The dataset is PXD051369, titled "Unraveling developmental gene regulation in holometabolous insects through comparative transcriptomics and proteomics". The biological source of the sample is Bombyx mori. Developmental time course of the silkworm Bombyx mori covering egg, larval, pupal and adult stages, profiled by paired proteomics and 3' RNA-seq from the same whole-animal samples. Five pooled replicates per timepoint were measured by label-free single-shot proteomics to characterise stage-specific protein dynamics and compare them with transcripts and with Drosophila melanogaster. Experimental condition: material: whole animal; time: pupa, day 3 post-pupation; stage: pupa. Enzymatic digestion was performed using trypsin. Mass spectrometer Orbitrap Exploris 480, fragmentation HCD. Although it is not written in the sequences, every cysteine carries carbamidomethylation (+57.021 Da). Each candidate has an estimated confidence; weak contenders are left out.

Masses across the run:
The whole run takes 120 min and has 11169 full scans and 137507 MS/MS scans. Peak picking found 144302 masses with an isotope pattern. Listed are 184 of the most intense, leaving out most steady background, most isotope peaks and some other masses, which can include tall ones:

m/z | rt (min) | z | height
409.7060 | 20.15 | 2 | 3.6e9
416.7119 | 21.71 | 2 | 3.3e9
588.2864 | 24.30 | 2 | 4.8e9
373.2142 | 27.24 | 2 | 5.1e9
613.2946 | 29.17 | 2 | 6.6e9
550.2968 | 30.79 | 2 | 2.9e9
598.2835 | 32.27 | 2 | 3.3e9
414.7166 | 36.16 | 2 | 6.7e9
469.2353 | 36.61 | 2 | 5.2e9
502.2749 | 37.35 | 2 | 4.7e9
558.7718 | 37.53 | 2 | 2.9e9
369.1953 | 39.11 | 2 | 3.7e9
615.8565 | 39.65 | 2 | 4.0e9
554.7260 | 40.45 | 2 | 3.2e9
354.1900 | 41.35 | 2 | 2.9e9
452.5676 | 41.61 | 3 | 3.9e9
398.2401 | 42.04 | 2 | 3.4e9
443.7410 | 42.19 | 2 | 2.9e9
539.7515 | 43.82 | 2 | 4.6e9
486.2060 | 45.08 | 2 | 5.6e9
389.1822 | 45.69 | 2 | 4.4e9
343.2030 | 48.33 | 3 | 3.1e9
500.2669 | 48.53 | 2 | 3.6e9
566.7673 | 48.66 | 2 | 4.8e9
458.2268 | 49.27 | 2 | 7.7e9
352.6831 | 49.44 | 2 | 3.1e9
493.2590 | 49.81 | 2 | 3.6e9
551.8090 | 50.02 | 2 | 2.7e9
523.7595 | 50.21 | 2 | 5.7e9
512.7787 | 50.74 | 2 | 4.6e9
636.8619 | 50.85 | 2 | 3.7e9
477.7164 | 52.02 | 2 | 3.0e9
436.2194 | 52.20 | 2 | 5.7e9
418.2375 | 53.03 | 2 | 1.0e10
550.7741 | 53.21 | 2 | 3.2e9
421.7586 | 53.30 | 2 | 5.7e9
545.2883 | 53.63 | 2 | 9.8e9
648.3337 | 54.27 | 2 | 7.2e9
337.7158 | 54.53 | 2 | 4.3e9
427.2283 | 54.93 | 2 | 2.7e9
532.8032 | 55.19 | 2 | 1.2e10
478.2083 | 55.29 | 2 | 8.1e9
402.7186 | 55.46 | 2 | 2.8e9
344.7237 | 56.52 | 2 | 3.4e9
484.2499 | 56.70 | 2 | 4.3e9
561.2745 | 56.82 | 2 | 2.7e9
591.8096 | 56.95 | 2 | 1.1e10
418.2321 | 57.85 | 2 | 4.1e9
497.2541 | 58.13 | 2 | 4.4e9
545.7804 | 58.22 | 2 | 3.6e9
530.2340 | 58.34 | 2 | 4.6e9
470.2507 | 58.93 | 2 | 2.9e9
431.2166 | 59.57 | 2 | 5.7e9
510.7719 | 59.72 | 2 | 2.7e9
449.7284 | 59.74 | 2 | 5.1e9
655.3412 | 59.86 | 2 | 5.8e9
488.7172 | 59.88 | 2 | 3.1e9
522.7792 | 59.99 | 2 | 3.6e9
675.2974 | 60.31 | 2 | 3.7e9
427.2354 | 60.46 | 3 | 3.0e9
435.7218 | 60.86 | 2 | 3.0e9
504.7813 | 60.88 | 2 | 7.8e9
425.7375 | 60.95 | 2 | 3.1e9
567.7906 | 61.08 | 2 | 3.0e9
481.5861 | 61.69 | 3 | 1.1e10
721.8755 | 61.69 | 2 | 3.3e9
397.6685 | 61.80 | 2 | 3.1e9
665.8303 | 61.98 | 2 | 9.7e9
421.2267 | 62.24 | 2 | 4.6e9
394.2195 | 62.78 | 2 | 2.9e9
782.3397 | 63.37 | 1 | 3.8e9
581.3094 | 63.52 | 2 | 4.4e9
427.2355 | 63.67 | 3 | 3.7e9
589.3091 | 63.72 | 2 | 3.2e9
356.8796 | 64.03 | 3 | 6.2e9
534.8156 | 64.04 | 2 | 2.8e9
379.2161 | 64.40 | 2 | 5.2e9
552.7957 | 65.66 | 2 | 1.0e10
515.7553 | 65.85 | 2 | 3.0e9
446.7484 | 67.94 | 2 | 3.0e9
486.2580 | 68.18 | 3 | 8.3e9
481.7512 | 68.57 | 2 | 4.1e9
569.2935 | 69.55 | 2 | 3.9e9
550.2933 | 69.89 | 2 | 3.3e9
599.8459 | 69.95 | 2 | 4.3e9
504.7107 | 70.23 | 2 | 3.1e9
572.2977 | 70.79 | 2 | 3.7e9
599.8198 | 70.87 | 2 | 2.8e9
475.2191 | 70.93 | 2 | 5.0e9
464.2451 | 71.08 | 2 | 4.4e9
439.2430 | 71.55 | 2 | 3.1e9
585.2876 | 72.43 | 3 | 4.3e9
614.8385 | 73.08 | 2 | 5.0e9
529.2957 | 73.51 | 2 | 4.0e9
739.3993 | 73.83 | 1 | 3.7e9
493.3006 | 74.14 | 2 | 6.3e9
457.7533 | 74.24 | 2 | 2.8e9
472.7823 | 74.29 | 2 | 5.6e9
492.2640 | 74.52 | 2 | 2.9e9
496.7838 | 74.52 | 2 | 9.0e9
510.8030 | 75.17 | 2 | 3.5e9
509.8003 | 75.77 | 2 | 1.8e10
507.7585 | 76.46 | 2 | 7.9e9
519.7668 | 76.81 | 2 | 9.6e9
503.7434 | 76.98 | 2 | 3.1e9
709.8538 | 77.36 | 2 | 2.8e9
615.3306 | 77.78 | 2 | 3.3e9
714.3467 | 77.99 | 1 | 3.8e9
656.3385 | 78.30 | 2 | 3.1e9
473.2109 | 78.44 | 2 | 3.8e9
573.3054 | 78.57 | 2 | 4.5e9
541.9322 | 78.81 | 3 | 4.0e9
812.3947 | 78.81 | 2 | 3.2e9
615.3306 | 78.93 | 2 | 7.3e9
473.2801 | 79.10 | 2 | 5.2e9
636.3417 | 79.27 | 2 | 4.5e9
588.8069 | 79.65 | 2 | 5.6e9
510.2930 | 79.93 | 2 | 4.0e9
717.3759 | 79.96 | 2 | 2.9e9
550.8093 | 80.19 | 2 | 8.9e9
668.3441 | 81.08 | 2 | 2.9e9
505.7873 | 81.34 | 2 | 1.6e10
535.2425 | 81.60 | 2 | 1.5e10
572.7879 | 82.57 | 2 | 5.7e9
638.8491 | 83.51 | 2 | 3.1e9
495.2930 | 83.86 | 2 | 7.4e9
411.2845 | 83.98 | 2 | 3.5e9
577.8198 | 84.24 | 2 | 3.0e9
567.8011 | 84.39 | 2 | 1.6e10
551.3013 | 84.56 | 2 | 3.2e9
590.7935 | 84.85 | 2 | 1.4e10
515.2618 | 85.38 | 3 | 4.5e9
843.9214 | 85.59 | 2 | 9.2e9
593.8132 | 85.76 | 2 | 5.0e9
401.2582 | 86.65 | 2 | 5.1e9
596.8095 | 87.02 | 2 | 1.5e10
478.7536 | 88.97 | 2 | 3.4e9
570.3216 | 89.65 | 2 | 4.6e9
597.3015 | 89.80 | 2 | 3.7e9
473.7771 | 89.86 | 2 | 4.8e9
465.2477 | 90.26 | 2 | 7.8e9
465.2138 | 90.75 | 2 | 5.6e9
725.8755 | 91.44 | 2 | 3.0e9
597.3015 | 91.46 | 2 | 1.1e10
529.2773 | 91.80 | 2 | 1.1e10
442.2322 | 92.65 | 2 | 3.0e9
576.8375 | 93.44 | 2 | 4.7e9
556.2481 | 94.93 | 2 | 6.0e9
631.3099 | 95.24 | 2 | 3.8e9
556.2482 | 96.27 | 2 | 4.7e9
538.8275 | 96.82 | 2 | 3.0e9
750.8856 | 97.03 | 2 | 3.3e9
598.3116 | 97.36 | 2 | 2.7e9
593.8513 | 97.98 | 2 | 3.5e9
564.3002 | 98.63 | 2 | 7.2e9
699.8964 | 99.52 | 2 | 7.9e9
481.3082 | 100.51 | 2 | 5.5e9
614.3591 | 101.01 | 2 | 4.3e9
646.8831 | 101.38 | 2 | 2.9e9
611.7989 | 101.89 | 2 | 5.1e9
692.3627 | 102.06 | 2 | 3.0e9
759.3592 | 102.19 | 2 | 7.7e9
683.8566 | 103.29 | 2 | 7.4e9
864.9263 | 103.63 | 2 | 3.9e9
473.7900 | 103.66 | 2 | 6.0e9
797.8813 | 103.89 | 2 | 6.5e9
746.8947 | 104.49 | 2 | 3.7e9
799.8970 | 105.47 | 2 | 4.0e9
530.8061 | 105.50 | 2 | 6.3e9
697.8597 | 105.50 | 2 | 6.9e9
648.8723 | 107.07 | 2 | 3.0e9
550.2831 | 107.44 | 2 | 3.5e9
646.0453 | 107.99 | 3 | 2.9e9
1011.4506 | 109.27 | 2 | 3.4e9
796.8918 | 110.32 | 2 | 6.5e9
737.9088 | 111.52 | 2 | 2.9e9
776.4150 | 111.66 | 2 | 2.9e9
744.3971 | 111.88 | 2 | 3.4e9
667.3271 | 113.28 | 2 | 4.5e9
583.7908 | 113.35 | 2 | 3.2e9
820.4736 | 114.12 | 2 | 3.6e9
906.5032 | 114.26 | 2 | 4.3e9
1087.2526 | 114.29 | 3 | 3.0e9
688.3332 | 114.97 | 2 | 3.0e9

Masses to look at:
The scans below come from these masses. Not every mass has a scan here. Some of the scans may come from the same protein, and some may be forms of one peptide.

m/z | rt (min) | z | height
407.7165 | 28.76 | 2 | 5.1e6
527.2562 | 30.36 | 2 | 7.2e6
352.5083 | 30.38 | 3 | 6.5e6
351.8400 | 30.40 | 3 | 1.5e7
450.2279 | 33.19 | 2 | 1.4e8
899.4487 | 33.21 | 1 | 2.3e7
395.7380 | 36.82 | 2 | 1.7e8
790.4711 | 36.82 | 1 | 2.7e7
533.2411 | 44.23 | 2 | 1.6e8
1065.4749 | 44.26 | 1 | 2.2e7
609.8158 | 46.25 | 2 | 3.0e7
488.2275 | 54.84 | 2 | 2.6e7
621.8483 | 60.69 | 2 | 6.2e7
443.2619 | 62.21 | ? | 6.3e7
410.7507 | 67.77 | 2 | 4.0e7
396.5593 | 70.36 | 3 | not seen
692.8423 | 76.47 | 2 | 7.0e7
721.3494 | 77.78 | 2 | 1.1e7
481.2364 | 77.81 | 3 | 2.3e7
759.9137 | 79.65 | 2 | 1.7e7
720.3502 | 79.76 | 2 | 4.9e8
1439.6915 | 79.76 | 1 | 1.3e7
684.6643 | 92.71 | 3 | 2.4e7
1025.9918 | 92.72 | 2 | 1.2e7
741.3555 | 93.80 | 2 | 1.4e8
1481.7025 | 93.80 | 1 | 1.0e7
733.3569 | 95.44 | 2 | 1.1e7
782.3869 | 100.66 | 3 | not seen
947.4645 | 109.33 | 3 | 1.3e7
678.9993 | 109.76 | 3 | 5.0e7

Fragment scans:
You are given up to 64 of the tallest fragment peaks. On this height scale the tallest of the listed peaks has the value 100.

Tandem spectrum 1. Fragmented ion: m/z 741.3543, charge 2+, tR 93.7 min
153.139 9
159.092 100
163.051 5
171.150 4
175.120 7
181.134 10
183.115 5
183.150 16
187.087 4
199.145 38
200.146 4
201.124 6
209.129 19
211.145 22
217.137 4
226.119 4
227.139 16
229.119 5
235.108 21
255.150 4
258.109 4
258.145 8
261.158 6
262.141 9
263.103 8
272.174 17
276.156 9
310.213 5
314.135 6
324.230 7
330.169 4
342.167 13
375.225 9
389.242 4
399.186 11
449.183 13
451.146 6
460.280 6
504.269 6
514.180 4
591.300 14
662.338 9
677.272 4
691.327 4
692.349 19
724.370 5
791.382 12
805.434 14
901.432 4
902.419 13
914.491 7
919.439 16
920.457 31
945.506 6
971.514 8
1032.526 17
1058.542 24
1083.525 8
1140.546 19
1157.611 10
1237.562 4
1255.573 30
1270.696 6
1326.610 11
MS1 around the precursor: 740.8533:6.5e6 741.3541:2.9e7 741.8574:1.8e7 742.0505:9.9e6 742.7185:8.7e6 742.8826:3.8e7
Top hit: (+42.01)-LADGYDLTSELDK [0.85]
Protein: a variant or close relative of Serpin domain-containing protein (692573, A0A8R2R4K6)
Explained peaks: a2 = 199.15 | a2 isotope = 200.15 | b2-H2O = 209.13 | b2 = 227.14 | y2 = 262.14 | DLT internal = 330.17 | b3 = 342.17 | y3 = 375.23 | b4 = 399.19 | DGYD internal = 451.15 | y4 = 504.27 | y5 = 591.30 | y6 = 692.35 | y7 = 805.43 | y8 = 920.46 | y9 = 1083.53 | y10 = 1140.55 | y11-H2O = 1237.56 | y11 = 1255.57 | y12 = 1326.61

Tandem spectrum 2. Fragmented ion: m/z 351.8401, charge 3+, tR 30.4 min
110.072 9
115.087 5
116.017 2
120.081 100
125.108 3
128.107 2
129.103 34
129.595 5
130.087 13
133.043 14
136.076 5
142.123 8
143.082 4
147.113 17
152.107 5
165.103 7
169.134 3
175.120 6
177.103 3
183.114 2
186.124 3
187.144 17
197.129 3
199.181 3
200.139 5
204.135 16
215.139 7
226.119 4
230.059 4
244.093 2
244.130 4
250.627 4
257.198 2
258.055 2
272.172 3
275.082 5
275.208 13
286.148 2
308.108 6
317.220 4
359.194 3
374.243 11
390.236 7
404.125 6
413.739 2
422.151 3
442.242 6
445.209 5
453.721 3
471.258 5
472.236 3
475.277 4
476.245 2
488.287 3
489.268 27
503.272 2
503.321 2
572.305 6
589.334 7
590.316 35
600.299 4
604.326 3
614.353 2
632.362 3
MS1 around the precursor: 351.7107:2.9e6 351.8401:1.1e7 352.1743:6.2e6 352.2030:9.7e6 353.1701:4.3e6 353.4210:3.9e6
Top hit: FCNELDKK [0.99]
Protein: Serpin domain-containing protein (692573, A0A8R2R4K6)
Explained peaks: imm(F) = 120.08 | y1-H2O = 129.10 | y2-NH3 2+ = 129.60 | y1-NH3 = 130.09 | imm(C(cam)) = 133.04 | y1 = 147.11 | y2-H2O = 257.20 | y2 = 275.21 | b2 = 308.11 | y3 = 390.24 | CNE internal = 404.13 | b3 = 422.15 | y7-NH3 2+ = 445.21 | y7 2+ = 453.72 | y4 = 503.32 | y5-H2O = 614.35 | y5 = 632.36

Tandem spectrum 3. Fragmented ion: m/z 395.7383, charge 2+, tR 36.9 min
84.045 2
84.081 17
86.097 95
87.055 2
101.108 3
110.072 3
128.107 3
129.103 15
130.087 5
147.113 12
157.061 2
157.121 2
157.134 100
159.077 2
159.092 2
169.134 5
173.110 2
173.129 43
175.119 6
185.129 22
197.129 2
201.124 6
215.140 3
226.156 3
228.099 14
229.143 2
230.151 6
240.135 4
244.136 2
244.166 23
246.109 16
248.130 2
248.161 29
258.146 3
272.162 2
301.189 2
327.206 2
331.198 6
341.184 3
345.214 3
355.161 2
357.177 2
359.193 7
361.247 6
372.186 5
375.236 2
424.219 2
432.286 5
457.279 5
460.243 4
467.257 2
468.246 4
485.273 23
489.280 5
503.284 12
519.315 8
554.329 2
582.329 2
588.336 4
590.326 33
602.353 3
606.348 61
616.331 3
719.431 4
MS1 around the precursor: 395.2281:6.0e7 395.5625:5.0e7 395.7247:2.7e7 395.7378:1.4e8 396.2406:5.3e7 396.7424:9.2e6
Top hit: ALSSAITK [0.99]
Protein: Serpin domain-containing protein (692573, A0A8R2R4K6)
Explained peaks: imm(K-NH3) = 84.08 | imm(L/I) = 86.10 | imm(K) = 101.11 | y1-H2O = 129.10 | y1-NH3 = 130.09 | y1 = 147.11 | a2 = 157.13 | SA internal = 159.08 | LS-CO internal = 173.13 | b2 = 185.13 | IT-H2O internal = 197.13 | LS internal = 201.12 | IT internal = 215.14 | SSA-H2O internal = 228.10 | y2-H2O = 230.15 | a3 = 244.17 | SSA internal = 246.11 | y2 = 248.16 | b3 = 272.16 | a4 = 331.20 | b4-H2O = 341.18 | b4 = 359.19 | y3 = 361.25 | y4 = 432.29 | y5 = 519.32 | y6-H2O = 588.34 | y6 = 606.35 | y7 = 719.43

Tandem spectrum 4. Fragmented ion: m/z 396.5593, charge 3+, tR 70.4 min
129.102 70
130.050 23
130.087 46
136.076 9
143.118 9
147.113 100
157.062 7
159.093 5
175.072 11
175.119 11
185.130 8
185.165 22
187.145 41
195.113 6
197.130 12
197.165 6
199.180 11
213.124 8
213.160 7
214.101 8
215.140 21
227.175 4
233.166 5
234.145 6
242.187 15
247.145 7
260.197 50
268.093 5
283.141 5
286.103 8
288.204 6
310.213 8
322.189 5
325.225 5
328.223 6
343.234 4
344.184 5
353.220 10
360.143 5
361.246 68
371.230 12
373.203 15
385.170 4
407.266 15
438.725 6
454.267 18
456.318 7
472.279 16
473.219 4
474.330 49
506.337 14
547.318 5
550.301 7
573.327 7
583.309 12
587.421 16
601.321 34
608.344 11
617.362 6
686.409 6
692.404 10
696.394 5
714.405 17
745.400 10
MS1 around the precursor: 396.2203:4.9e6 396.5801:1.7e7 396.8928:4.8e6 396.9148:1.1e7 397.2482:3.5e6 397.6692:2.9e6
Top hit: VLVMHGGLFSK [0.99]
Protein: protein-serine/threonine phosphatase (101745024, A0A8R2CAB1)
Explained peaks: y1-H2O = 129.10 | y1-NH3 = 130.09 | y1 = 147.11 | a2 = 185.17 | b2 = 213.16 | y2 = 234.15 | y7 2+ = 373.20 | y8 2+ = 438.73 | y6 = 608.34 | y7 = 745.40

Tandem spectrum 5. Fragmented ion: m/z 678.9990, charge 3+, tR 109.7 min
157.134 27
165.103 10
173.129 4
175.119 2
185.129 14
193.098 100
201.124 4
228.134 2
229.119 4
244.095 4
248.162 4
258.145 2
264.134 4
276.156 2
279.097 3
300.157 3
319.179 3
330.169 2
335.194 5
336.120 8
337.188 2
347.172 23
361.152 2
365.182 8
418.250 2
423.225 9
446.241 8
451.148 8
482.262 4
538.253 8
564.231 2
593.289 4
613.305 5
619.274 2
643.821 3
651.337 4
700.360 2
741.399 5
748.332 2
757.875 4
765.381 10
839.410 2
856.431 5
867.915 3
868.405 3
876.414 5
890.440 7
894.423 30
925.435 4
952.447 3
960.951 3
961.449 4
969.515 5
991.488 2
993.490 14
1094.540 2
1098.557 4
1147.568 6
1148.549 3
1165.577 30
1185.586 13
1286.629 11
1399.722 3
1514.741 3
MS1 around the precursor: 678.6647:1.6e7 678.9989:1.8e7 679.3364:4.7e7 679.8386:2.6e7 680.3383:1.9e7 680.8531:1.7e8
Top hit: LADGYDLTSELDKMFSTK with an M+1 precursor [0.99]
Protein: a variant or close relative of Serpin domain-containing protein (692573, A0A8R2R4K6)
Explained peaks: a2 = 157.13 | b2 = 185.13 | ADG internal = 244.10 | y2 = 248.16 | b3 = 300.16 | DLT internal = 330.17 | y3 = 335.19 | DGY internal = 336.12 | DGYD internal = 451.15 | y4 = 482.26 | y10 2+ = 593.29 | y5 = 613.31 | y11 2+ = 643.82 | y12 2+ = 700.36 | y6 = 741.40 | y13 2+ = 757.88 | y14 2+ = 839.41 | y7 = 856.43 | y15 2+ = 867.92 | y16 2+ = 925.44 | y17-NH3 2+ = 952.45 | y17 2+ = 960.95 | y17 2+ isotope = 961.45 | y8 = 969.52 | y9 = 1098.56 | y10 = 1185.59 | y11 = 1286.63 | y12 = 1399.72 | y13 = 1514.74

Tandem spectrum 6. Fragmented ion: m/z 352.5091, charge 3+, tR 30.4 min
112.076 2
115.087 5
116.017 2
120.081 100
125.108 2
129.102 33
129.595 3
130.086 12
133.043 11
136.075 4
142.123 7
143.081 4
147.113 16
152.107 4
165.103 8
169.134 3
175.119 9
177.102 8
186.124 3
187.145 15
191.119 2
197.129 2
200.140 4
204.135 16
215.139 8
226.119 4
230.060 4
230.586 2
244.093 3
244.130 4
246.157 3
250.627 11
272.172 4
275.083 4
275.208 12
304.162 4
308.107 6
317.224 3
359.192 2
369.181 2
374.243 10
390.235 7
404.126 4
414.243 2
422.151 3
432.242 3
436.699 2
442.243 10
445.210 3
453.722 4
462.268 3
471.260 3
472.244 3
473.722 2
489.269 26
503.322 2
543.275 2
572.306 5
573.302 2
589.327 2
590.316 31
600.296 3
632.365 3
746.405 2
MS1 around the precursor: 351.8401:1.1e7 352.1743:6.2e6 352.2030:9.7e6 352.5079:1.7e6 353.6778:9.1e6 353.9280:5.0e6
Top hit: FCNELDKK with an M+2 precursor [0.99]
Protein: Serpin domain-containing protein (692573, A0A8R2R4K6)
Explained peaks: imm(F) = 120.08 | y1-H2O = 129.10 | y2-NH3 2+ = 129.60 | y1-NH3 = 130.09 | imm(C(cam)) = 133.04 | y1 = 147.11 | y2 = 275.21 | b2 = 308.11 | y3 = 390.24 | CNE internal = 404.13 | b3 = 422.15 | y7-NH3 2+ = 445.21 | y7 2+ = 453.72 | y4 = 503.32 | y5 = 632.37 | y6 = 746.41

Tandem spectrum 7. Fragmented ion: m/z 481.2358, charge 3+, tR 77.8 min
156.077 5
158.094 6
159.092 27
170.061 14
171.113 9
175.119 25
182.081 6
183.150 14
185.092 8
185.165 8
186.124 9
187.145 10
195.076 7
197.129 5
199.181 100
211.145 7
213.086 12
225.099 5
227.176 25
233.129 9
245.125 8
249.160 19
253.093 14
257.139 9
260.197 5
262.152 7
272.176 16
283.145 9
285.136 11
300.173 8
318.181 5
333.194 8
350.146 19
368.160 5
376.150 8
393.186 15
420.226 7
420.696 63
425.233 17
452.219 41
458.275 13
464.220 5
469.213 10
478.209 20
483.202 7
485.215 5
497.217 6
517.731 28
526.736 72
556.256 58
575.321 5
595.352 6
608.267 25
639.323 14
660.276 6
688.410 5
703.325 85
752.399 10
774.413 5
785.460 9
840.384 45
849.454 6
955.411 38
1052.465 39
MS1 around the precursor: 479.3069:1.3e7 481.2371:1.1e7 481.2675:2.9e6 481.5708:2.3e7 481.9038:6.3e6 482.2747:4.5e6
Top hit: LLYPDHFYMSR [0.99]
Protein: protein-serine/threonine phosphatase (101745024, A0A8R2CAB1)
Explained peaks: y1-NH3 = 158.09 | y1 = 175.12 | PD-CO internal = 185.09 | a2 = 199.18 | PD internal = 213.09 | DH-CO internal = 225.10 | b2 = 227.18 | y2-NH3 = 245.13 | DH internal = 253.09 | HF-CO internal = 257.14 | y2 = 262.15 | HF internal = 285.14 | PDH internal = 350.15 | YPD internal = 376.15 | y6 2+ = 420.70 | y7 2+ = 478.21 | PDHF internal = 497.22 | y8-H2O 2+ = 517.73 | y8 2+ = 526.74 | y4 = 556.26 | y9 2+ = 608.27 | PDHFY internal = 660.28 | y5 = 703.33 | y6 = 840.38 | y7 = 955.41 | y8 = 1052.47

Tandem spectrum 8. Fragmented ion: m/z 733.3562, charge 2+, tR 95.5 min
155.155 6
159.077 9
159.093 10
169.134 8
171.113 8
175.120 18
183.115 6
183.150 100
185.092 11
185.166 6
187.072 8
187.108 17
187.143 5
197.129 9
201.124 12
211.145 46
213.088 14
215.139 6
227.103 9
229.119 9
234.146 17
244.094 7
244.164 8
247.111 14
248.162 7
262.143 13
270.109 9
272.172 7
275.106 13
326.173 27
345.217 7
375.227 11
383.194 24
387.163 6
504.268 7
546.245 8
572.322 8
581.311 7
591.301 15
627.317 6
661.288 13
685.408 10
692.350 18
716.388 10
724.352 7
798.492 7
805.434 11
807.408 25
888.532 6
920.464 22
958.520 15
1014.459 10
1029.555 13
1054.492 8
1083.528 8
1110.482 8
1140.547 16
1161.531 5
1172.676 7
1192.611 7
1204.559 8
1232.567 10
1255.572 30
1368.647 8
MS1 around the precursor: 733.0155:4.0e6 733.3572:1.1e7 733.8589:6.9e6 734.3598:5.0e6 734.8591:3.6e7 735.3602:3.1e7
Against scan 1, the neutral mass is about 16.00 Da lighter. The peaks in common include that scan's y4, y5, y6, y7, y8, y9, y10 and y11. Moved by the same mass: scan 1's b2 to 211.15, b3 to 326.17, b4 to 383.19.
Top hit: (+26.02)-LADGYDLTSELDK [0.85]
Protein: a variant or close relative of Serpin domain-containing protein (692573, A0A8R2R4K6)
Explained peaks: AD-CO internal = 159.08 | a2 = 183.15 | AD internal = 187.07 | LT-CO internal = 187.14 | LT-H2O internal = 197.13 | DL-CO internal = 201.12 | b2 = 211.15 | LT internal = 215.14 | DL internal = 229.12 | ADG internal = 244.09 | y2 = 262.14 | b3 = 326.17 | y3 = 375.23 | b4 = 383.19 | y4 = 504.27 | y5 = 591.30 | b6 = 661.29 | y6 = 692.35 | precursor-H2O 2+ = 724.35 | y7 = 805.43 | y8 = 920.46 | y9 = 1083.53 | y10 = 1140.55 | y11 = 1255.57

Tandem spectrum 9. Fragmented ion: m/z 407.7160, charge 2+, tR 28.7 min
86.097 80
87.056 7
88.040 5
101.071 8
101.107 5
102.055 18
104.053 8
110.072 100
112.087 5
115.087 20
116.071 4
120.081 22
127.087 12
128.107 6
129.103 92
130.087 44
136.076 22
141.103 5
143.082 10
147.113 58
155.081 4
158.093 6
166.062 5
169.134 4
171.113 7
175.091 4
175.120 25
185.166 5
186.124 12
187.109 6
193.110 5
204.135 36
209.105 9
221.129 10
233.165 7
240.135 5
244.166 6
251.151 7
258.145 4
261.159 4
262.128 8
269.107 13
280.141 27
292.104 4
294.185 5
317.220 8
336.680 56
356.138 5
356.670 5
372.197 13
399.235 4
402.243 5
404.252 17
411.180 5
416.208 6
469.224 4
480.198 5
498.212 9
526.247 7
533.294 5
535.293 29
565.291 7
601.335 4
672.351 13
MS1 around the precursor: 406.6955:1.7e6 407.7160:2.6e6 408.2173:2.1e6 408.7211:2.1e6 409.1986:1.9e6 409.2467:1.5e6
Top hit: AAHMSLGK [0.99]
Protein: protein-serine/threonine phosphatase (101745024, A0A8R2CAB1)
Explained peaks: imm(L/I) = 86.10 | imm(K) = 101.11 | imm(M) = 104.05 | imm(H) = 110.07 | a2 = 115.09 | y1-H2O = 129.10 | y1-NH3 = 130.09 | b2 = 143.08 | y1 = 147.11 | LG internal = 171.11 | y2-H2O = 186.12 | y2-NH3 = 187.11 | y2 = 204.14 | AH internal = 209.11 | SLG-H2O internal = 240.14 | SLG internal = 258.15 | b3-H2O = 262.13 | HM internal = 269.11 | b3 = 280.14 | y3 = 317.22 | y6 2+ = 336.68 | HMS internal = 356.14 | y7 2+ = 372.20 | y4 = 404.25 | b4 = 411.18 | HMSL internal = 469.22 | b5 = 498.21 | y5 = 535.29 | y6 = 672.35

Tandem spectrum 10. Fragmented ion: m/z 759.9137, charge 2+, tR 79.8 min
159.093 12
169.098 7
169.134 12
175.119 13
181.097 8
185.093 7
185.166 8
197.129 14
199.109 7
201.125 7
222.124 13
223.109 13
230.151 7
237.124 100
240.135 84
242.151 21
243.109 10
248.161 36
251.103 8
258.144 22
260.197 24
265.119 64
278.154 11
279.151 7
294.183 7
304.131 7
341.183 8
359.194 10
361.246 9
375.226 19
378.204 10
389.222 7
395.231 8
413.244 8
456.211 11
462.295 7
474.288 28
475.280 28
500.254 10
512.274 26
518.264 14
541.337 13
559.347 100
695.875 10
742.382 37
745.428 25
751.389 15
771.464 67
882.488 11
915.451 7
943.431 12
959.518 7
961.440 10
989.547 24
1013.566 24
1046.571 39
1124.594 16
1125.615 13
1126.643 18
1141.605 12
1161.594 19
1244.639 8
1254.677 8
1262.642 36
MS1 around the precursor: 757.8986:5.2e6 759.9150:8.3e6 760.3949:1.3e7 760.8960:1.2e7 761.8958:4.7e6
Top hit: TYLQNQPSLVDIK [0.99]
Protein: protein-serine/threonine phosphatase (101745024, A0A8R2CAB1)
Explained peaks: a2 = 237.12 | y2 = 260.20 | b2 = 265.12 | y3 = 375.23 | b3 = 378.20 | y4 = 474.29 | PSLVD internal = 512.27 | y7 = 771.46 | y8-NH3 = 882.49 | y9 = 1013.57 | y10-NH3 = 1124.59

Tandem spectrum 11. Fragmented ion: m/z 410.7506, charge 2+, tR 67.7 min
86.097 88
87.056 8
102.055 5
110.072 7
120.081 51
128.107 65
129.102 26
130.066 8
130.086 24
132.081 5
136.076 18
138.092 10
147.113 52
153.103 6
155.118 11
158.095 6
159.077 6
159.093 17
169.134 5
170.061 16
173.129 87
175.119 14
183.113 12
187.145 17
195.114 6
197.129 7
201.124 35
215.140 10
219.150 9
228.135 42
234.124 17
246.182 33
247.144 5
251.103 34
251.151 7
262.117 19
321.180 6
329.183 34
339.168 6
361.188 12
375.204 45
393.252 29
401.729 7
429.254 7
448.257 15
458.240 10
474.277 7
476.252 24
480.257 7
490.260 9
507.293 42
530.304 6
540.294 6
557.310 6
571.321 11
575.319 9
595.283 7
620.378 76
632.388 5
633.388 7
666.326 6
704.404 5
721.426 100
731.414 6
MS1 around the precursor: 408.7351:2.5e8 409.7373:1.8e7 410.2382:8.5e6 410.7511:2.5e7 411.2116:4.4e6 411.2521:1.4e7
Top hit: VTLNFVK [0.95]
Protein: protein-serine/threonine phosphatase (101745024, A0A8R2CAB1)
Explained peaks: imm(L/I) = 86.10 | imm(N) = 87.06 | imm(F) = 120.08 | y1-H2O = 129.10 | y1-NH3 = 130.09 | y1 = 147.11 | a2 = 173.13 | b2-H2O = 183.11 | TL-CO internal = 187.15 | TL-H2O internal = 197.13 | b2 = 201.12 | TL internal = 215.14 | FV-CO internal = 219.15 | LN internal = 228.14 | y2 = 246.18 | FV internal = 247.14 | TLN internal = 329.18 | NFV internal = 361.19 | LNF internal = 375.20 | y3 = 393.25 | TLNF internal = 476.25 | y4 = 507.29 | b5-H2O = 557.31 | b5 = 575.32 | y5 = 620.38 | y6-NH3 = 704.40 | y6 = 721.43

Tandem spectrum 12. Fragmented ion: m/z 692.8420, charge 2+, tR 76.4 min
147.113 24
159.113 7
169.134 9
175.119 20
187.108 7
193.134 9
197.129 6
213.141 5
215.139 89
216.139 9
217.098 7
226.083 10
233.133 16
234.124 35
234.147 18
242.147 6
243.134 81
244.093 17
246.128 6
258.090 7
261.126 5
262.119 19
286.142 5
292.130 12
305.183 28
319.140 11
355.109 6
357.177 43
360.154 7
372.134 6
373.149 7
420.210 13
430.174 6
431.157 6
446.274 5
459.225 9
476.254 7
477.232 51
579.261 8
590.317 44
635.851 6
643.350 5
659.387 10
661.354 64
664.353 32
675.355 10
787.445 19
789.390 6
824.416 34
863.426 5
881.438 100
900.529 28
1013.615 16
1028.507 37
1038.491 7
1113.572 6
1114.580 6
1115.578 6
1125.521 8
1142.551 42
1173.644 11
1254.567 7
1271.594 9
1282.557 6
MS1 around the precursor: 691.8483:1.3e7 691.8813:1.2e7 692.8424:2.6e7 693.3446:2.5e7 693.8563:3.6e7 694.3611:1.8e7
Top hit: LENFGYALGDASK [0.99]
Protein: protein-serine/threonine phosphatase (101745024, A0A8R2CAB1)
Explained peaks: y1 = 147.11 | a2 = 215.14 | EN-H2O internal = 226.08 | NF-CO internal = 234.12 | y2 = 234.15 | b2 = 243.13 | EN internal = 244.09 | NF internal = 262.12 | LGD internal = 286.14 | GYA internal = 292.13 | y3 = 305.18 | NFG internal = 319.14 | b3 = 357.18 | y4 = 420.21 | y5-H2O = 459.23 | y5 = 477.23 | y6 = 590.32 | y7 = 661.35 | y8 = 824.42 | y9-H2O = 863.43 | y9 = 881.44 | y10 = 1028.51 | y11-NH3 = 1125.52 | y11 = 1142.55 | y12-NH3 = 1254.57 | y12 = 1271.59

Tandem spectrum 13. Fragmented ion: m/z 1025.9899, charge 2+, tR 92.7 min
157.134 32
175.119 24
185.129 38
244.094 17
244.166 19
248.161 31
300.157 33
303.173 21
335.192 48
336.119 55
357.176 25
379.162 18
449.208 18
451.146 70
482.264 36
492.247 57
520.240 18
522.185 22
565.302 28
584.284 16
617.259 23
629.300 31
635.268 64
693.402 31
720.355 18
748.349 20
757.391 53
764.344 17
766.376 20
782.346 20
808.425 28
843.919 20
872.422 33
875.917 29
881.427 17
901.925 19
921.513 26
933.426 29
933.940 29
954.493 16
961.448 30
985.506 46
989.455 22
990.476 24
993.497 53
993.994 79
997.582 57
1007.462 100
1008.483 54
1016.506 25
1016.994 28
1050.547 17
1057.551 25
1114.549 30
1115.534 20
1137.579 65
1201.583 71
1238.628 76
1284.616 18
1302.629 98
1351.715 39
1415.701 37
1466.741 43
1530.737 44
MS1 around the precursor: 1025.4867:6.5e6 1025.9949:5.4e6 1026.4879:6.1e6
Top hit: LADGYDLTSELDKM(+15.99)FSTK with an M+1 precursor [0.99]
Protein: a variant or close relative of Serpin domain-containing protein (692573, A0A8R2R4K6)
Explained peaks: a2 = 157.13 | b2 = 185.13 | ADG internal = 244.09 | y2 = 248.16 | b3 = 300.16 | y3 = 335.19 | DGY internal = 336.12 | b4 = 357.18 | GYDL internal = 449.21 | DGYD internal = 451.15 | y4 = 482.26 | a5 = 492.25 | b5 = 520.24 | y5-CH4SO = 565.30 | b6-H2O = 617.26 | y5 = 629.30 | b6 = 635.27 | a7 = 720.36 | b7 = 748.35 | y6 = 757.39 | y7-CH4SO = 808.43 | y15-CH4SO 2+ = 843.92 | y7 = 872.42 | y15 2+ = 875.92 | b16 2+ = 901.93 | y8-CH4SO = 921.51 | y16 2+ = 933.43 | y8 = 985.51 | precursor-CH4SO 2+ = 993.50 | precursor-CH4SO 2+ isotope = 993.99 | precursor-NH3 2+ = 1016.99 | y9-CH4SO = 1050.55 | y9 = 1114.55 | y10-CH4SO = 1137.58 | y10 = 1201.58 | y11-CH4SO = 1238.63 | y11-H2O = 1284.62 | y11 = 1302.63 | y12-CH4SO = 1351.72 | y12 = 1415.70 | y13-CH4SO = 1466.74 | y13 = 1530.74

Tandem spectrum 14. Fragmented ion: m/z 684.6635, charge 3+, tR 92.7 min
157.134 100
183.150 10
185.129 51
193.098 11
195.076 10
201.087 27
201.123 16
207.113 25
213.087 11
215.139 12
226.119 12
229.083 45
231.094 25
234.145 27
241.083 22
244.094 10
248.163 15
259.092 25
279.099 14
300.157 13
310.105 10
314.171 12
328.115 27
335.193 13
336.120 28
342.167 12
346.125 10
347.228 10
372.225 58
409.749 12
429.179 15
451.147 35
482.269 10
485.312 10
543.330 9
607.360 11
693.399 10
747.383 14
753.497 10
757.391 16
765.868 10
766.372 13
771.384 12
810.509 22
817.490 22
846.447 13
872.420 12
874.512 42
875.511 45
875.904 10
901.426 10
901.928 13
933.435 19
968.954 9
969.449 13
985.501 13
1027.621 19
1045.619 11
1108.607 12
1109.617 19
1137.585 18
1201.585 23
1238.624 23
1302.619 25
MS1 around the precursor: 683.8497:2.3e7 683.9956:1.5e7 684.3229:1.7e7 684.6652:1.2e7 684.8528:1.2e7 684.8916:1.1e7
Top hit: LADGYDLTSELDKM(+15.99)FSTK with an M+2 precursor [0.99]
Protein: a variant or close relative of Serpin domain-containing protein (692573, A0A8R2R4K6)
Explained peaks: a2 = 157.13 | b2 = 185.13 | ADG internal = 244.09 | y2 = 248.16 | b3 = 300.16 | y3 = 335.19 | DGY internal = 336.12 | DGYD internal = 451.15 | y4 = 482.27 | y6-CH4SO = 693.40 | y6 = 757.39 | y13 2+ = 765.87 | y13 2+ isotope = 766.37 | y7 = 872.42 | y15 2+ = 875.90 | y16-CH4SO 2+ = 901.43 | b16 2+ = 901.93 | y16 2+ = 933.44 | y17 2+ = 968.95 | y17 2+ isotope = 969.45 | y8 = 985.50 | y10-CH4SO = 1137.59 | y10 = 1201.59 | y11-CH4SO = 1238.62 | y11 = 1302.62

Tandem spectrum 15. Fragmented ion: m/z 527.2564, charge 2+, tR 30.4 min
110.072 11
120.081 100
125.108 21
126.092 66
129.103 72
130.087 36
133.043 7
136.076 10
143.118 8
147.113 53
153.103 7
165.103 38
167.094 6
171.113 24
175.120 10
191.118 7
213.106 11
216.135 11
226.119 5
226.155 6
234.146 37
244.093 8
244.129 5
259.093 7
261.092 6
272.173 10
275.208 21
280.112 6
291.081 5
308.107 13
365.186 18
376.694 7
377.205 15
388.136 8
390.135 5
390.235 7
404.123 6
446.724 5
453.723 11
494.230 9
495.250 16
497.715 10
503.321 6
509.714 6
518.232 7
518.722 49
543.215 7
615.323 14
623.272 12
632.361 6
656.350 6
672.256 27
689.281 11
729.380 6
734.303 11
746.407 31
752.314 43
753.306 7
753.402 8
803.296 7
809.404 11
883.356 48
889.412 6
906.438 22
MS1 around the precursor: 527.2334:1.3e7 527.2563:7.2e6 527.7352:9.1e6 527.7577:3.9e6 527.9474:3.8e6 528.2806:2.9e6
Same neutral mass as scan 2, in a different charge state and at about the same time. Recurring here: that scan's b2, y1, y2, y3, y4, y5 and y7 2+.
Top hit: FCNELDKK [0.99]
Protein: Serpin domain-containing protein (692573, A0A8R2R4K6)
Explained peaks: imm(F) = 120.08 | y1-H2O = 129.10 | y1-NH3 = 130.09 | imm(C(cam)) = 133.04 | y1 = 147.11 | y2 = 275.21 | a2 = 280.11 | b2 = 308.11 | y3 = 390.24 | CNE internal = 404.12 | y7 2+ = 453.72 | y4 = 503.32 | y5 = 632.36 | y6-NH3 = 729.38 | y6 = 746.41 | y7-NH3 = 889.41 | y7 = 906.44

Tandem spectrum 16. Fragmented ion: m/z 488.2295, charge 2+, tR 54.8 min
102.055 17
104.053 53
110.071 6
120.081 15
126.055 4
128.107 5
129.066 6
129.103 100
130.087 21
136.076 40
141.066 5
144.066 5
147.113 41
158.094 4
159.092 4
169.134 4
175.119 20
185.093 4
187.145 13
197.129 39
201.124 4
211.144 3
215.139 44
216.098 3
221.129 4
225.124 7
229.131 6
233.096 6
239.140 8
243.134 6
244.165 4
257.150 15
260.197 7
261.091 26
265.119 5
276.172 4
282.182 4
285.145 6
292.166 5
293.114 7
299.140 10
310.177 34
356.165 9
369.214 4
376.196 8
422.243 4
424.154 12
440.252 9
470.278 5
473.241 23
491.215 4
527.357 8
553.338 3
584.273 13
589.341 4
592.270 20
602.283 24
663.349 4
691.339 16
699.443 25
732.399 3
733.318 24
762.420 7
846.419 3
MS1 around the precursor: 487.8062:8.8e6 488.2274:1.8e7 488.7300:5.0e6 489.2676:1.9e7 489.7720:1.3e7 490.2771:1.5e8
Top hit: ELMEYYK [0.99]
Protein: protein-serine/threonine phosphatase (101745024, A0A8R2CAB1)
Explained peaks: a1 = 102.06 | imm(M) = 104.05 | y1-H2O = 129.10 | y1-NH3 = 130.09 | imm(Y) = 136.08 | y1 = 147.11 | a2 = 215.14 | b2-H2O = 225.12 | ME-CO internal = 233.10 | b2 = 243.13 | ME internal = 261.09 | EY-CO internal = 265.12 | y2-H2O = 292.17 | EY internal = 293.11 | y2 = 310.18 | b3-H2O = 356.17 | MEY internal = 424.15 | y3 = 473.24 | y4-H2O = 584.27 | y4 = 602.28 | y5 = 733.32

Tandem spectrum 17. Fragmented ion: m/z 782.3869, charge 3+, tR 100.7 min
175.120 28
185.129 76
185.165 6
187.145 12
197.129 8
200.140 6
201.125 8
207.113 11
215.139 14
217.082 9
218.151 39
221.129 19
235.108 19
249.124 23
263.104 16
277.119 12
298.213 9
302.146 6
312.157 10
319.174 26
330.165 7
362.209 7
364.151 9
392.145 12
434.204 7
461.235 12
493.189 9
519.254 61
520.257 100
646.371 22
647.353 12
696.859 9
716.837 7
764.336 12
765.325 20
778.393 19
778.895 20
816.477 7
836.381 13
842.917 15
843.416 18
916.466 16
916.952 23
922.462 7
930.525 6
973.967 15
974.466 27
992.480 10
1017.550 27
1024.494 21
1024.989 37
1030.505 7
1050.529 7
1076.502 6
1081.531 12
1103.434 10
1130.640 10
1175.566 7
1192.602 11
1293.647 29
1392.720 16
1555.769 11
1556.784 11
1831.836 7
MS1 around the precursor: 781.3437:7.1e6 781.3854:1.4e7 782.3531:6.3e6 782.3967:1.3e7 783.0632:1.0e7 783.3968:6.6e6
Top hit: LALTDFEYVTTVRPYDQDAK [0.90]
Protein: protein-serine/threonine phosphatase (101745024, A0A8R2CAB1)
Explained peaks: b2 = 185.13 | y2-H2O = 200.14 | y2-NH3 = 201.13 | y2 = 218.15 | b3 = 298.21 | LTD-H2O internal = 312.16 | LTD internal = 330.17 | TDF internal = 364.15 | DFE internal = 392.15 | y4 = 461.24 | y12 2+ = 696.86 | y13 2+ = 778.39 | y13 2+ isotope = 778.90 | y7 = 836.38 | y14 2+ = 842.92 | y14 2+ isotope = 843.42 | y16 2+ = 973.97 | y8-H2O = 974.47 | y8 = 992.48 | y17 2+ = 1024.49 | y17 2+ isotope = 1024.99 | y10-NH3 = 1175.57 | y10 = 1192.60 | y11 = 1293.65 | y12 = 1392.72 | y13 = 1555.77 | y13 isotope = 1556.78

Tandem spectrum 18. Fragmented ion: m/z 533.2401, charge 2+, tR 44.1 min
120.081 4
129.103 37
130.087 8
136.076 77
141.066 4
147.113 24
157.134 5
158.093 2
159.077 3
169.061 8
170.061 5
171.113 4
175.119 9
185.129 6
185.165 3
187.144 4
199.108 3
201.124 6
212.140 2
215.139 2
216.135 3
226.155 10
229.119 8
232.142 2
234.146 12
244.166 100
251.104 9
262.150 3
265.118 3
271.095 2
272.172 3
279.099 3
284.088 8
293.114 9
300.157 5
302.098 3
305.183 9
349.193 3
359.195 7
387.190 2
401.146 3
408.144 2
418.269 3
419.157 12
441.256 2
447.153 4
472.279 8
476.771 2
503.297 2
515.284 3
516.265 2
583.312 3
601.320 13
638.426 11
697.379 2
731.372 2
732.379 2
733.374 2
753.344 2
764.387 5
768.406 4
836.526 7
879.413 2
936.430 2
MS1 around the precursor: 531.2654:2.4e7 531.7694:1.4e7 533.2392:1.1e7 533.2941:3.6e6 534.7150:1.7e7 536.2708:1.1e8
Top hit: EGDYELDPK [0.99]
Protein: Serpin domain-containing protein (692573, A0A8R2R4K6)
Explained peaks: y1-H2O = 129.10 | y1-NH3 = 130.09 | imm(Y) = 136.08 | y1 = 147.11 | a2 = 159.08 | b2-H2O = 169.06 | LD-CO internal = 201.12 | y2-H2O = 226.16 | LD internal = 229.12 | y2 = 244.17 | DY-CO internal = 251.10 | YE-CO internal = 265.12 | DY internal = 279.10 | b3-H2O = 284.09 | YE internal = 293.11 | b3 = 302.10 | y3 = 359.20 | DYE internal = 408.14 | b4-H2O = 447.15 | y4 = 472.28 | y5-H2O = 583.31 | y5 = 601.32 | y6 = 764.39 | y7 = 879.41 | y8 = 936.43

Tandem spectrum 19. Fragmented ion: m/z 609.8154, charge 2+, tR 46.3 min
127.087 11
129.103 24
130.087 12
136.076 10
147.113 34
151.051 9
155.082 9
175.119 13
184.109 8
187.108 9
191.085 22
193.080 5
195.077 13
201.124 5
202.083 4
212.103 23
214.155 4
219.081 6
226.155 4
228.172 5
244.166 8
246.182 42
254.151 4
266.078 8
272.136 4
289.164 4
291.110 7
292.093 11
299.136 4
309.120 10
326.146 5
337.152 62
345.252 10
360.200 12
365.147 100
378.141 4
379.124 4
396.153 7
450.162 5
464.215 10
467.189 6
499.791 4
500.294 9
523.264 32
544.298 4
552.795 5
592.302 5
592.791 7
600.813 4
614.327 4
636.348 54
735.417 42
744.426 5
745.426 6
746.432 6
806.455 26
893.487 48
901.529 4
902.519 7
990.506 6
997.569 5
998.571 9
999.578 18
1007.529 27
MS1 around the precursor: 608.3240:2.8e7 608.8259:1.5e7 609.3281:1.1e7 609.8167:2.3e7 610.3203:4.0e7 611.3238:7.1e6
Top hit: NPNSAVLYANR [0.99]
Protein: protein-serine/threonine phosphatase (101745024, A0A8R2CAB1)
Explained peaks: imm(Y) = 136.08 | y1 = 175.12 | a2 = 184.11 | b2-NH3 = 195.08 | NS internal = 202.08 | b2 = 212.10 | y2-NH3 = 272.14 | y2 = 289.16 | PNS internal = 299.14 | b3-NH3 = 309.12 | b3 = 326.15 | y3 = 360.20 | b4-NH3 = 396.15 | b5-NH3 = 467.19 | y4 = 523.26 | y10 2+ = 552.80 | precursor-H2O 2+ = 600.81 | y5 = 636.35 | y6 = 735.42 | y7 = 806.46 | y8 = 893.49 | y9-NH3 = 990.51 | y9 = 1007.53

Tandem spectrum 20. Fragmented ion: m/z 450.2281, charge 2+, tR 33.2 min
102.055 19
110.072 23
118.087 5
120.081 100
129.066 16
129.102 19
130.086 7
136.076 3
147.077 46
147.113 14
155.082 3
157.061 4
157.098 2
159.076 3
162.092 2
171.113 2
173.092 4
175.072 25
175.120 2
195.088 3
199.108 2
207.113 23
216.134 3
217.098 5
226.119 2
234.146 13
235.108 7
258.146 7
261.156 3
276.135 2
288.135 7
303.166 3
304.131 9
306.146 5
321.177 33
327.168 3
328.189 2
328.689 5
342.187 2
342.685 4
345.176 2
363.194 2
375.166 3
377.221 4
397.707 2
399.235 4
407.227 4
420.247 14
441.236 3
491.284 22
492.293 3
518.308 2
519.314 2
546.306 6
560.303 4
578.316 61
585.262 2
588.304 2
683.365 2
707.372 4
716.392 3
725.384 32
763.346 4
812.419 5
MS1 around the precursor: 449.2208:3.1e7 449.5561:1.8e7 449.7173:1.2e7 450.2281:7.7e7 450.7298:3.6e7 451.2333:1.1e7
Top hit: SSFSAVSSK [0.99]
Protein: Serpin domain-containing protein (692573, A0A8R2R4K6)
Explained peaks: imm(F) = 120.08 | y1-H2O = 129.10 | y1-NH3 = 130.09 | a2 = 147.08 | y1 = 147.11 | b2-H2O = 157.06 | SA internal = 159.08 | AV internal = 171.11 | b2 = 175.07 | SF-CO internal = 207.11 | y2-H2O = 216.13 | SF-H2O internal = 217.10 | y2 = 234.15 | SF internal = 235.11 | SAV internal = 258.15 | FSA-H2O internal = 288.14 | y3-H2O = 303.17 | b3-H2O = 304.13 | FSA internal = 306.15 | y3 = 321.18 | SAVS internal = 345.18 | y7 2+ = 363.19 | y8-H2O 2+ = 397.71 | y4 = 420.25 | y5 = 491.28 | y6-H2O = 560.30 | y6 = 578.32 | y7-H2O = 707.37 | y7 = 725.38 | y8 = 812.42

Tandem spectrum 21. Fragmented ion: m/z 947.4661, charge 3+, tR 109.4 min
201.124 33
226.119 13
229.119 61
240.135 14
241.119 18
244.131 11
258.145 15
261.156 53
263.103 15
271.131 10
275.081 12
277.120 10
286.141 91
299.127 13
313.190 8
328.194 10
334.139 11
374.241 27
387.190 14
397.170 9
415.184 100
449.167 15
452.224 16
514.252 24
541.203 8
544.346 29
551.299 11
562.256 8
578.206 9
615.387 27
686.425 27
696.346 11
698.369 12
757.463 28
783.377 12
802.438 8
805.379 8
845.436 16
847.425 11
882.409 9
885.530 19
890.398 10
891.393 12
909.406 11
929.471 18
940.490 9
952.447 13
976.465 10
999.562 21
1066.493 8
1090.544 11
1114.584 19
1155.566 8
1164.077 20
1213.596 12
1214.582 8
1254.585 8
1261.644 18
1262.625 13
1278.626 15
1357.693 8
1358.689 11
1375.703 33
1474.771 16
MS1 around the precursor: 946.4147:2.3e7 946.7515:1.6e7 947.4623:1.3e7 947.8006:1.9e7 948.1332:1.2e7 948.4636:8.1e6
Top hit: DAVEVFDADFEKVNFDNGAAAAGLINK [0.99]
Protein: Serpin domain-containing protein (692573, A0A8R2R4K6)
Explained peaks: VE-CO internal = 201.12 | VE internal = 229.12 | y2-NH3 = 244.13 | a3 = 258.15 | y2 = 261.16 | FD internal = 263.10 | FE internal = 277.12 | b3 = 286.14 | AAGL internal = 313.19 | FDA internal = 334.14 | y3 = 374.24 | a4 = 387.19 | b4-H2O = 397.17 | b4 = 415.18 | FDAD internal = 449.17 | b5 = 514.25 | y5 = 544.35 | y6 = 615.39 | y7 = 686.43 | y8 = 757.46 | y10 = 885.53 | y11 = 999.56 | y21 2+ = 1090.54 | y12 = 1114.58 | y22-NH3 2+ = 1155.57 | y22 2+ = 1164.08 | y23 2+ = 1213.60 | y13 = 1261.64 | y14-H2O = 1357.69 | y14-NH3 = 1358.69 | y14 = 1375.70 | y15 = 1474.77

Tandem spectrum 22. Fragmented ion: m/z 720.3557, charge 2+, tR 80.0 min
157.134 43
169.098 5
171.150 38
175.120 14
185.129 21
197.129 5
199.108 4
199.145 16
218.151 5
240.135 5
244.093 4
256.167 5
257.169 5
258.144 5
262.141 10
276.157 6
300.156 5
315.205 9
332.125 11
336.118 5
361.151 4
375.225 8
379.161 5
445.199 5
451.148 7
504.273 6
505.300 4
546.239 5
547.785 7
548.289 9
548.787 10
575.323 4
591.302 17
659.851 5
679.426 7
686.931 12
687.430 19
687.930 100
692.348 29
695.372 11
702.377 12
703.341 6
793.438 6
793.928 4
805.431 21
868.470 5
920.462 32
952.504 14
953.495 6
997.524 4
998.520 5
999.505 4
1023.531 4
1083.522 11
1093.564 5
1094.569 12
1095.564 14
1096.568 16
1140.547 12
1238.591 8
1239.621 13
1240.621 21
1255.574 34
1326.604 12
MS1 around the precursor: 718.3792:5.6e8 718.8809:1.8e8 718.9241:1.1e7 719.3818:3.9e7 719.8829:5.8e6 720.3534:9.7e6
Compared with scan 8, this peptide measures about 26.00 Da lighter. Recurring here: scan 8's y4, y5, y6, y7, y8, y9, y10 and y11.
Top hit: LADGYDLTSELDK [0.90]
Protein: a variant or close relative of Serpin domain-containing protein (692573, A0A8R2R4K6)
Explained peaks: a2 = 157.13 | b2 = 185.13 | ADG internal = 244.09 | y2 = 262.14 | b3 = 300.16 | DGY internal = 336.12 | y3 = 375.23 | DGYD internal = 451.15 | y4 = 504.27 | y5 = 591.30 | y6 = 692.35 | y7 = 805.43 | y8 = 920.46 | y9 = 1083.52 | y10 = 1140.55 | y11 = 1255.57 | y12 = 1326.60

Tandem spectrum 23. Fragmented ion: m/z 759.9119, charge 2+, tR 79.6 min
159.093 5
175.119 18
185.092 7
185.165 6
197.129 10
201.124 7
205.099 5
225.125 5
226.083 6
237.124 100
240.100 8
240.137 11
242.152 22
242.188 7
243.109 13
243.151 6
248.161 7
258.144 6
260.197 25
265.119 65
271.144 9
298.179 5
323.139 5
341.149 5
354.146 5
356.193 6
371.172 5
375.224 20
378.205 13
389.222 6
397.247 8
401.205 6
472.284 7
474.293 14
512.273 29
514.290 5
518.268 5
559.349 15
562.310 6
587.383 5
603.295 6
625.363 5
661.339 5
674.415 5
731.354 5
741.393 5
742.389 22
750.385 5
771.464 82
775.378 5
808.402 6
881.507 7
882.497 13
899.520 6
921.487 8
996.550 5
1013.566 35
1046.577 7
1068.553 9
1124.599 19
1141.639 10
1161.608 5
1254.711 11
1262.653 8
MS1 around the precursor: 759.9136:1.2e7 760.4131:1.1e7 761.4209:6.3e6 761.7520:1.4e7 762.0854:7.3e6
Same precursor as scan 10 and at about the same time. The peaks in common include that scan's b2, b3, y2, y3, y4, y7 and y9.
Top hit: TYLQNQPSLVDIK [0.99]
Protein: protein-serine/threonine phosphatase (101745024, A0A8R2CAB1)
Explained peaks: PS internal = 185.09 | SL internal = 201.12 | a2 = 237.12 | LQ internal = 242.15 | y2-H2O = 242.19 | QN internal = 243.11 | y2 = 260.20 | b2 = 265.12 | PSL internal = 298.18 | LQN internal = 356.19 | y3 = 375.22 | b3 = 378.21 | PSLV internal = 397.25 | y4 = 474.29 | PSLVD internal = 512.27 | y10-H2O 2+ = 562.31 | y5 = 587.38 | y6 = 674.42 | y7 = 771.46 | y8-H2O = 881.51 | y8-NH3 = 882.50 | y8 = 899.52 | y9-NH3 = 996.55 | y9 = 1013.57 | y10-NH3 = 1124.60 | y10 = 1141.64 | y11 = 1254.71

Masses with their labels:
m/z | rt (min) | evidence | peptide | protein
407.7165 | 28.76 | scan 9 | AAHMSLGK | protein-serine/threonine phosphatase (A0A8R2CAB1)
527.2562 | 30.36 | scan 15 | FCNELDKK | Serpin domain-containing protein (A0A8R2R4K6)
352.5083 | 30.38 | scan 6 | FCNELDKK with an M+2 precursor | Serpin domain-containing protein (A0A8R2R4K6)
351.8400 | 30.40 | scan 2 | FCNELDKK | Serpin domain-containing protein (A0A8R2R4K6)
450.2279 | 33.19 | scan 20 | SSFSAVSSK | Serpin domain-containing protein (A0A8R2R4K6)
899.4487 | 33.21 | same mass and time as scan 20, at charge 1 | SSFSAVSSK | Serpin domain-containing protein (A0A8R2R4K6)
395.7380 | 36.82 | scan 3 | ALSSAITK | Serpin domain-containing protein (A0A8R2R4K6)
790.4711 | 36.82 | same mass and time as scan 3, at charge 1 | ALSSAITK | Serpin domain-containing protein (A0A8R2R4K6)
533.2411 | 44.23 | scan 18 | EGDYELDPK | Serpin domain-containing protein (A0A8R2R4K6)
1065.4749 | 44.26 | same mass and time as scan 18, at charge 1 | EGDYELDPK | Serpin domain-containing protein (A0A8R2R4K6)
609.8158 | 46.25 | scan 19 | NPNSAVLYANR | protein-serine/threonine phosphatase (A0A8R2CAB1)
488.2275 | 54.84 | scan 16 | ELMEYYK | protein-serine/threonine phosphatase (A0A8R2CAB1)
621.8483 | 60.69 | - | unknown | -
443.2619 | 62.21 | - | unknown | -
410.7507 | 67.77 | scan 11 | VTLNFVK | protein-serine/threonine phosphatase (A0A8R2CAB1)
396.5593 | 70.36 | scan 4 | VLVMHGGLFSK | protein-serine/threonine phosphatase (A0A8R2CAB1)
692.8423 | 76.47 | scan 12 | LENFGYALGDASK | protein-serine/threonine phosphatase (A0A8R2CAB1)
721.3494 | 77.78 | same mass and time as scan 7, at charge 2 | LLYPDHFYMSR | protein-serine/threonine phosphatase (A0A8R2CAB1)
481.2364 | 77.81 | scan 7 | LLYPDHFYMSR | protein-serine/threonine phosphatase (A0A8R2CAB1)
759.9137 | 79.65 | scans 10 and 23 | TYLQNQPSLVDIK | protein-serine/threonine phosphatase (A0A8R2CAB1)
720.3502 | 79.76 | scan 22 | LADGYDLTSELDK | a variant or close relative of Serpin domain-containing protein (A0A8R2R4K6)
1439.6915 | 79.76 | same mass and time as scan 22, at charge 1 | LADGYDLTSELDK | a variant or close relative of Serpin domain-containing protein (A0A8R2R4K6)
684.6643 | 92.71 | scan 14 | LADGYDLTSELDKM(+15.99)FSTK with an M+2 precursor | a variant or close relative of Serpin domain-containing protein (A0A8R2R4K6)
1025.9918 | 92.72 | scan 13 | LADGYDLTSELDKM(+15.99)FSTK with an M+1 precursor | a variant or close relative of Serpin domain-containing protein (A0A8R2R4K6)
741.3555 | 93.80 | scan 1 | (+42.01)-LADGYDLTSELDK | a variant or close relative of Serpin domain-containing protein (A0A8R2R4K6)
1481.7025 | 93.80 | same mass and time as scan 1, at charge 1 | (+42.01)-LADGYDLTSELDK | a variant or close relative of Serpin domain-containing protein (A0A8R2R4K6)
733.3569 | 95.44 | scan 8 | (+26.02)-LADGYDLTSELDK | a variant or close relative of Serpin domain-containing protein (A0A8R2R4K6)
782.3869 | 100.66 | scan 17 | LALTDFEYVTTVRPYDQDAK | protein-serine/threonine phosphatase (A0A8R2CAB1)
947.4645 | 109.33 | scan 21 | DAVEVFDADFEKVNFDNGAAAAGLINK | Serpin domain-containing protein (A0A8R2R4K6)
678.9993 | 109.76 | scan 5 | LADGYDLTSELDKMFSTK with an M+1 precursor | a variant or close relative of Serpin domain-containing protein (A0A8R2R4K6)

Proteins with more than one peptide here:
- Scans 1, 2, 3, 5, 6, 8, 13, 14, 15, 18, 20, 21 and 22: 7 peptides of Serpin domain-containing protein (692573, A0A8R2R4K6) or of its close relatives.
- Scans 4, 7, 9, 10, 11, 12, 16, 17, 19 and 23: 9 peptides of protein-serine/threonine phosphatase (101745024, A0A8R2CAB1). These scans cover residues 49-59, 66-78, 95-102, 105-124, 177-190, 209-221, 282-292 and 339-349 of its 490 residues.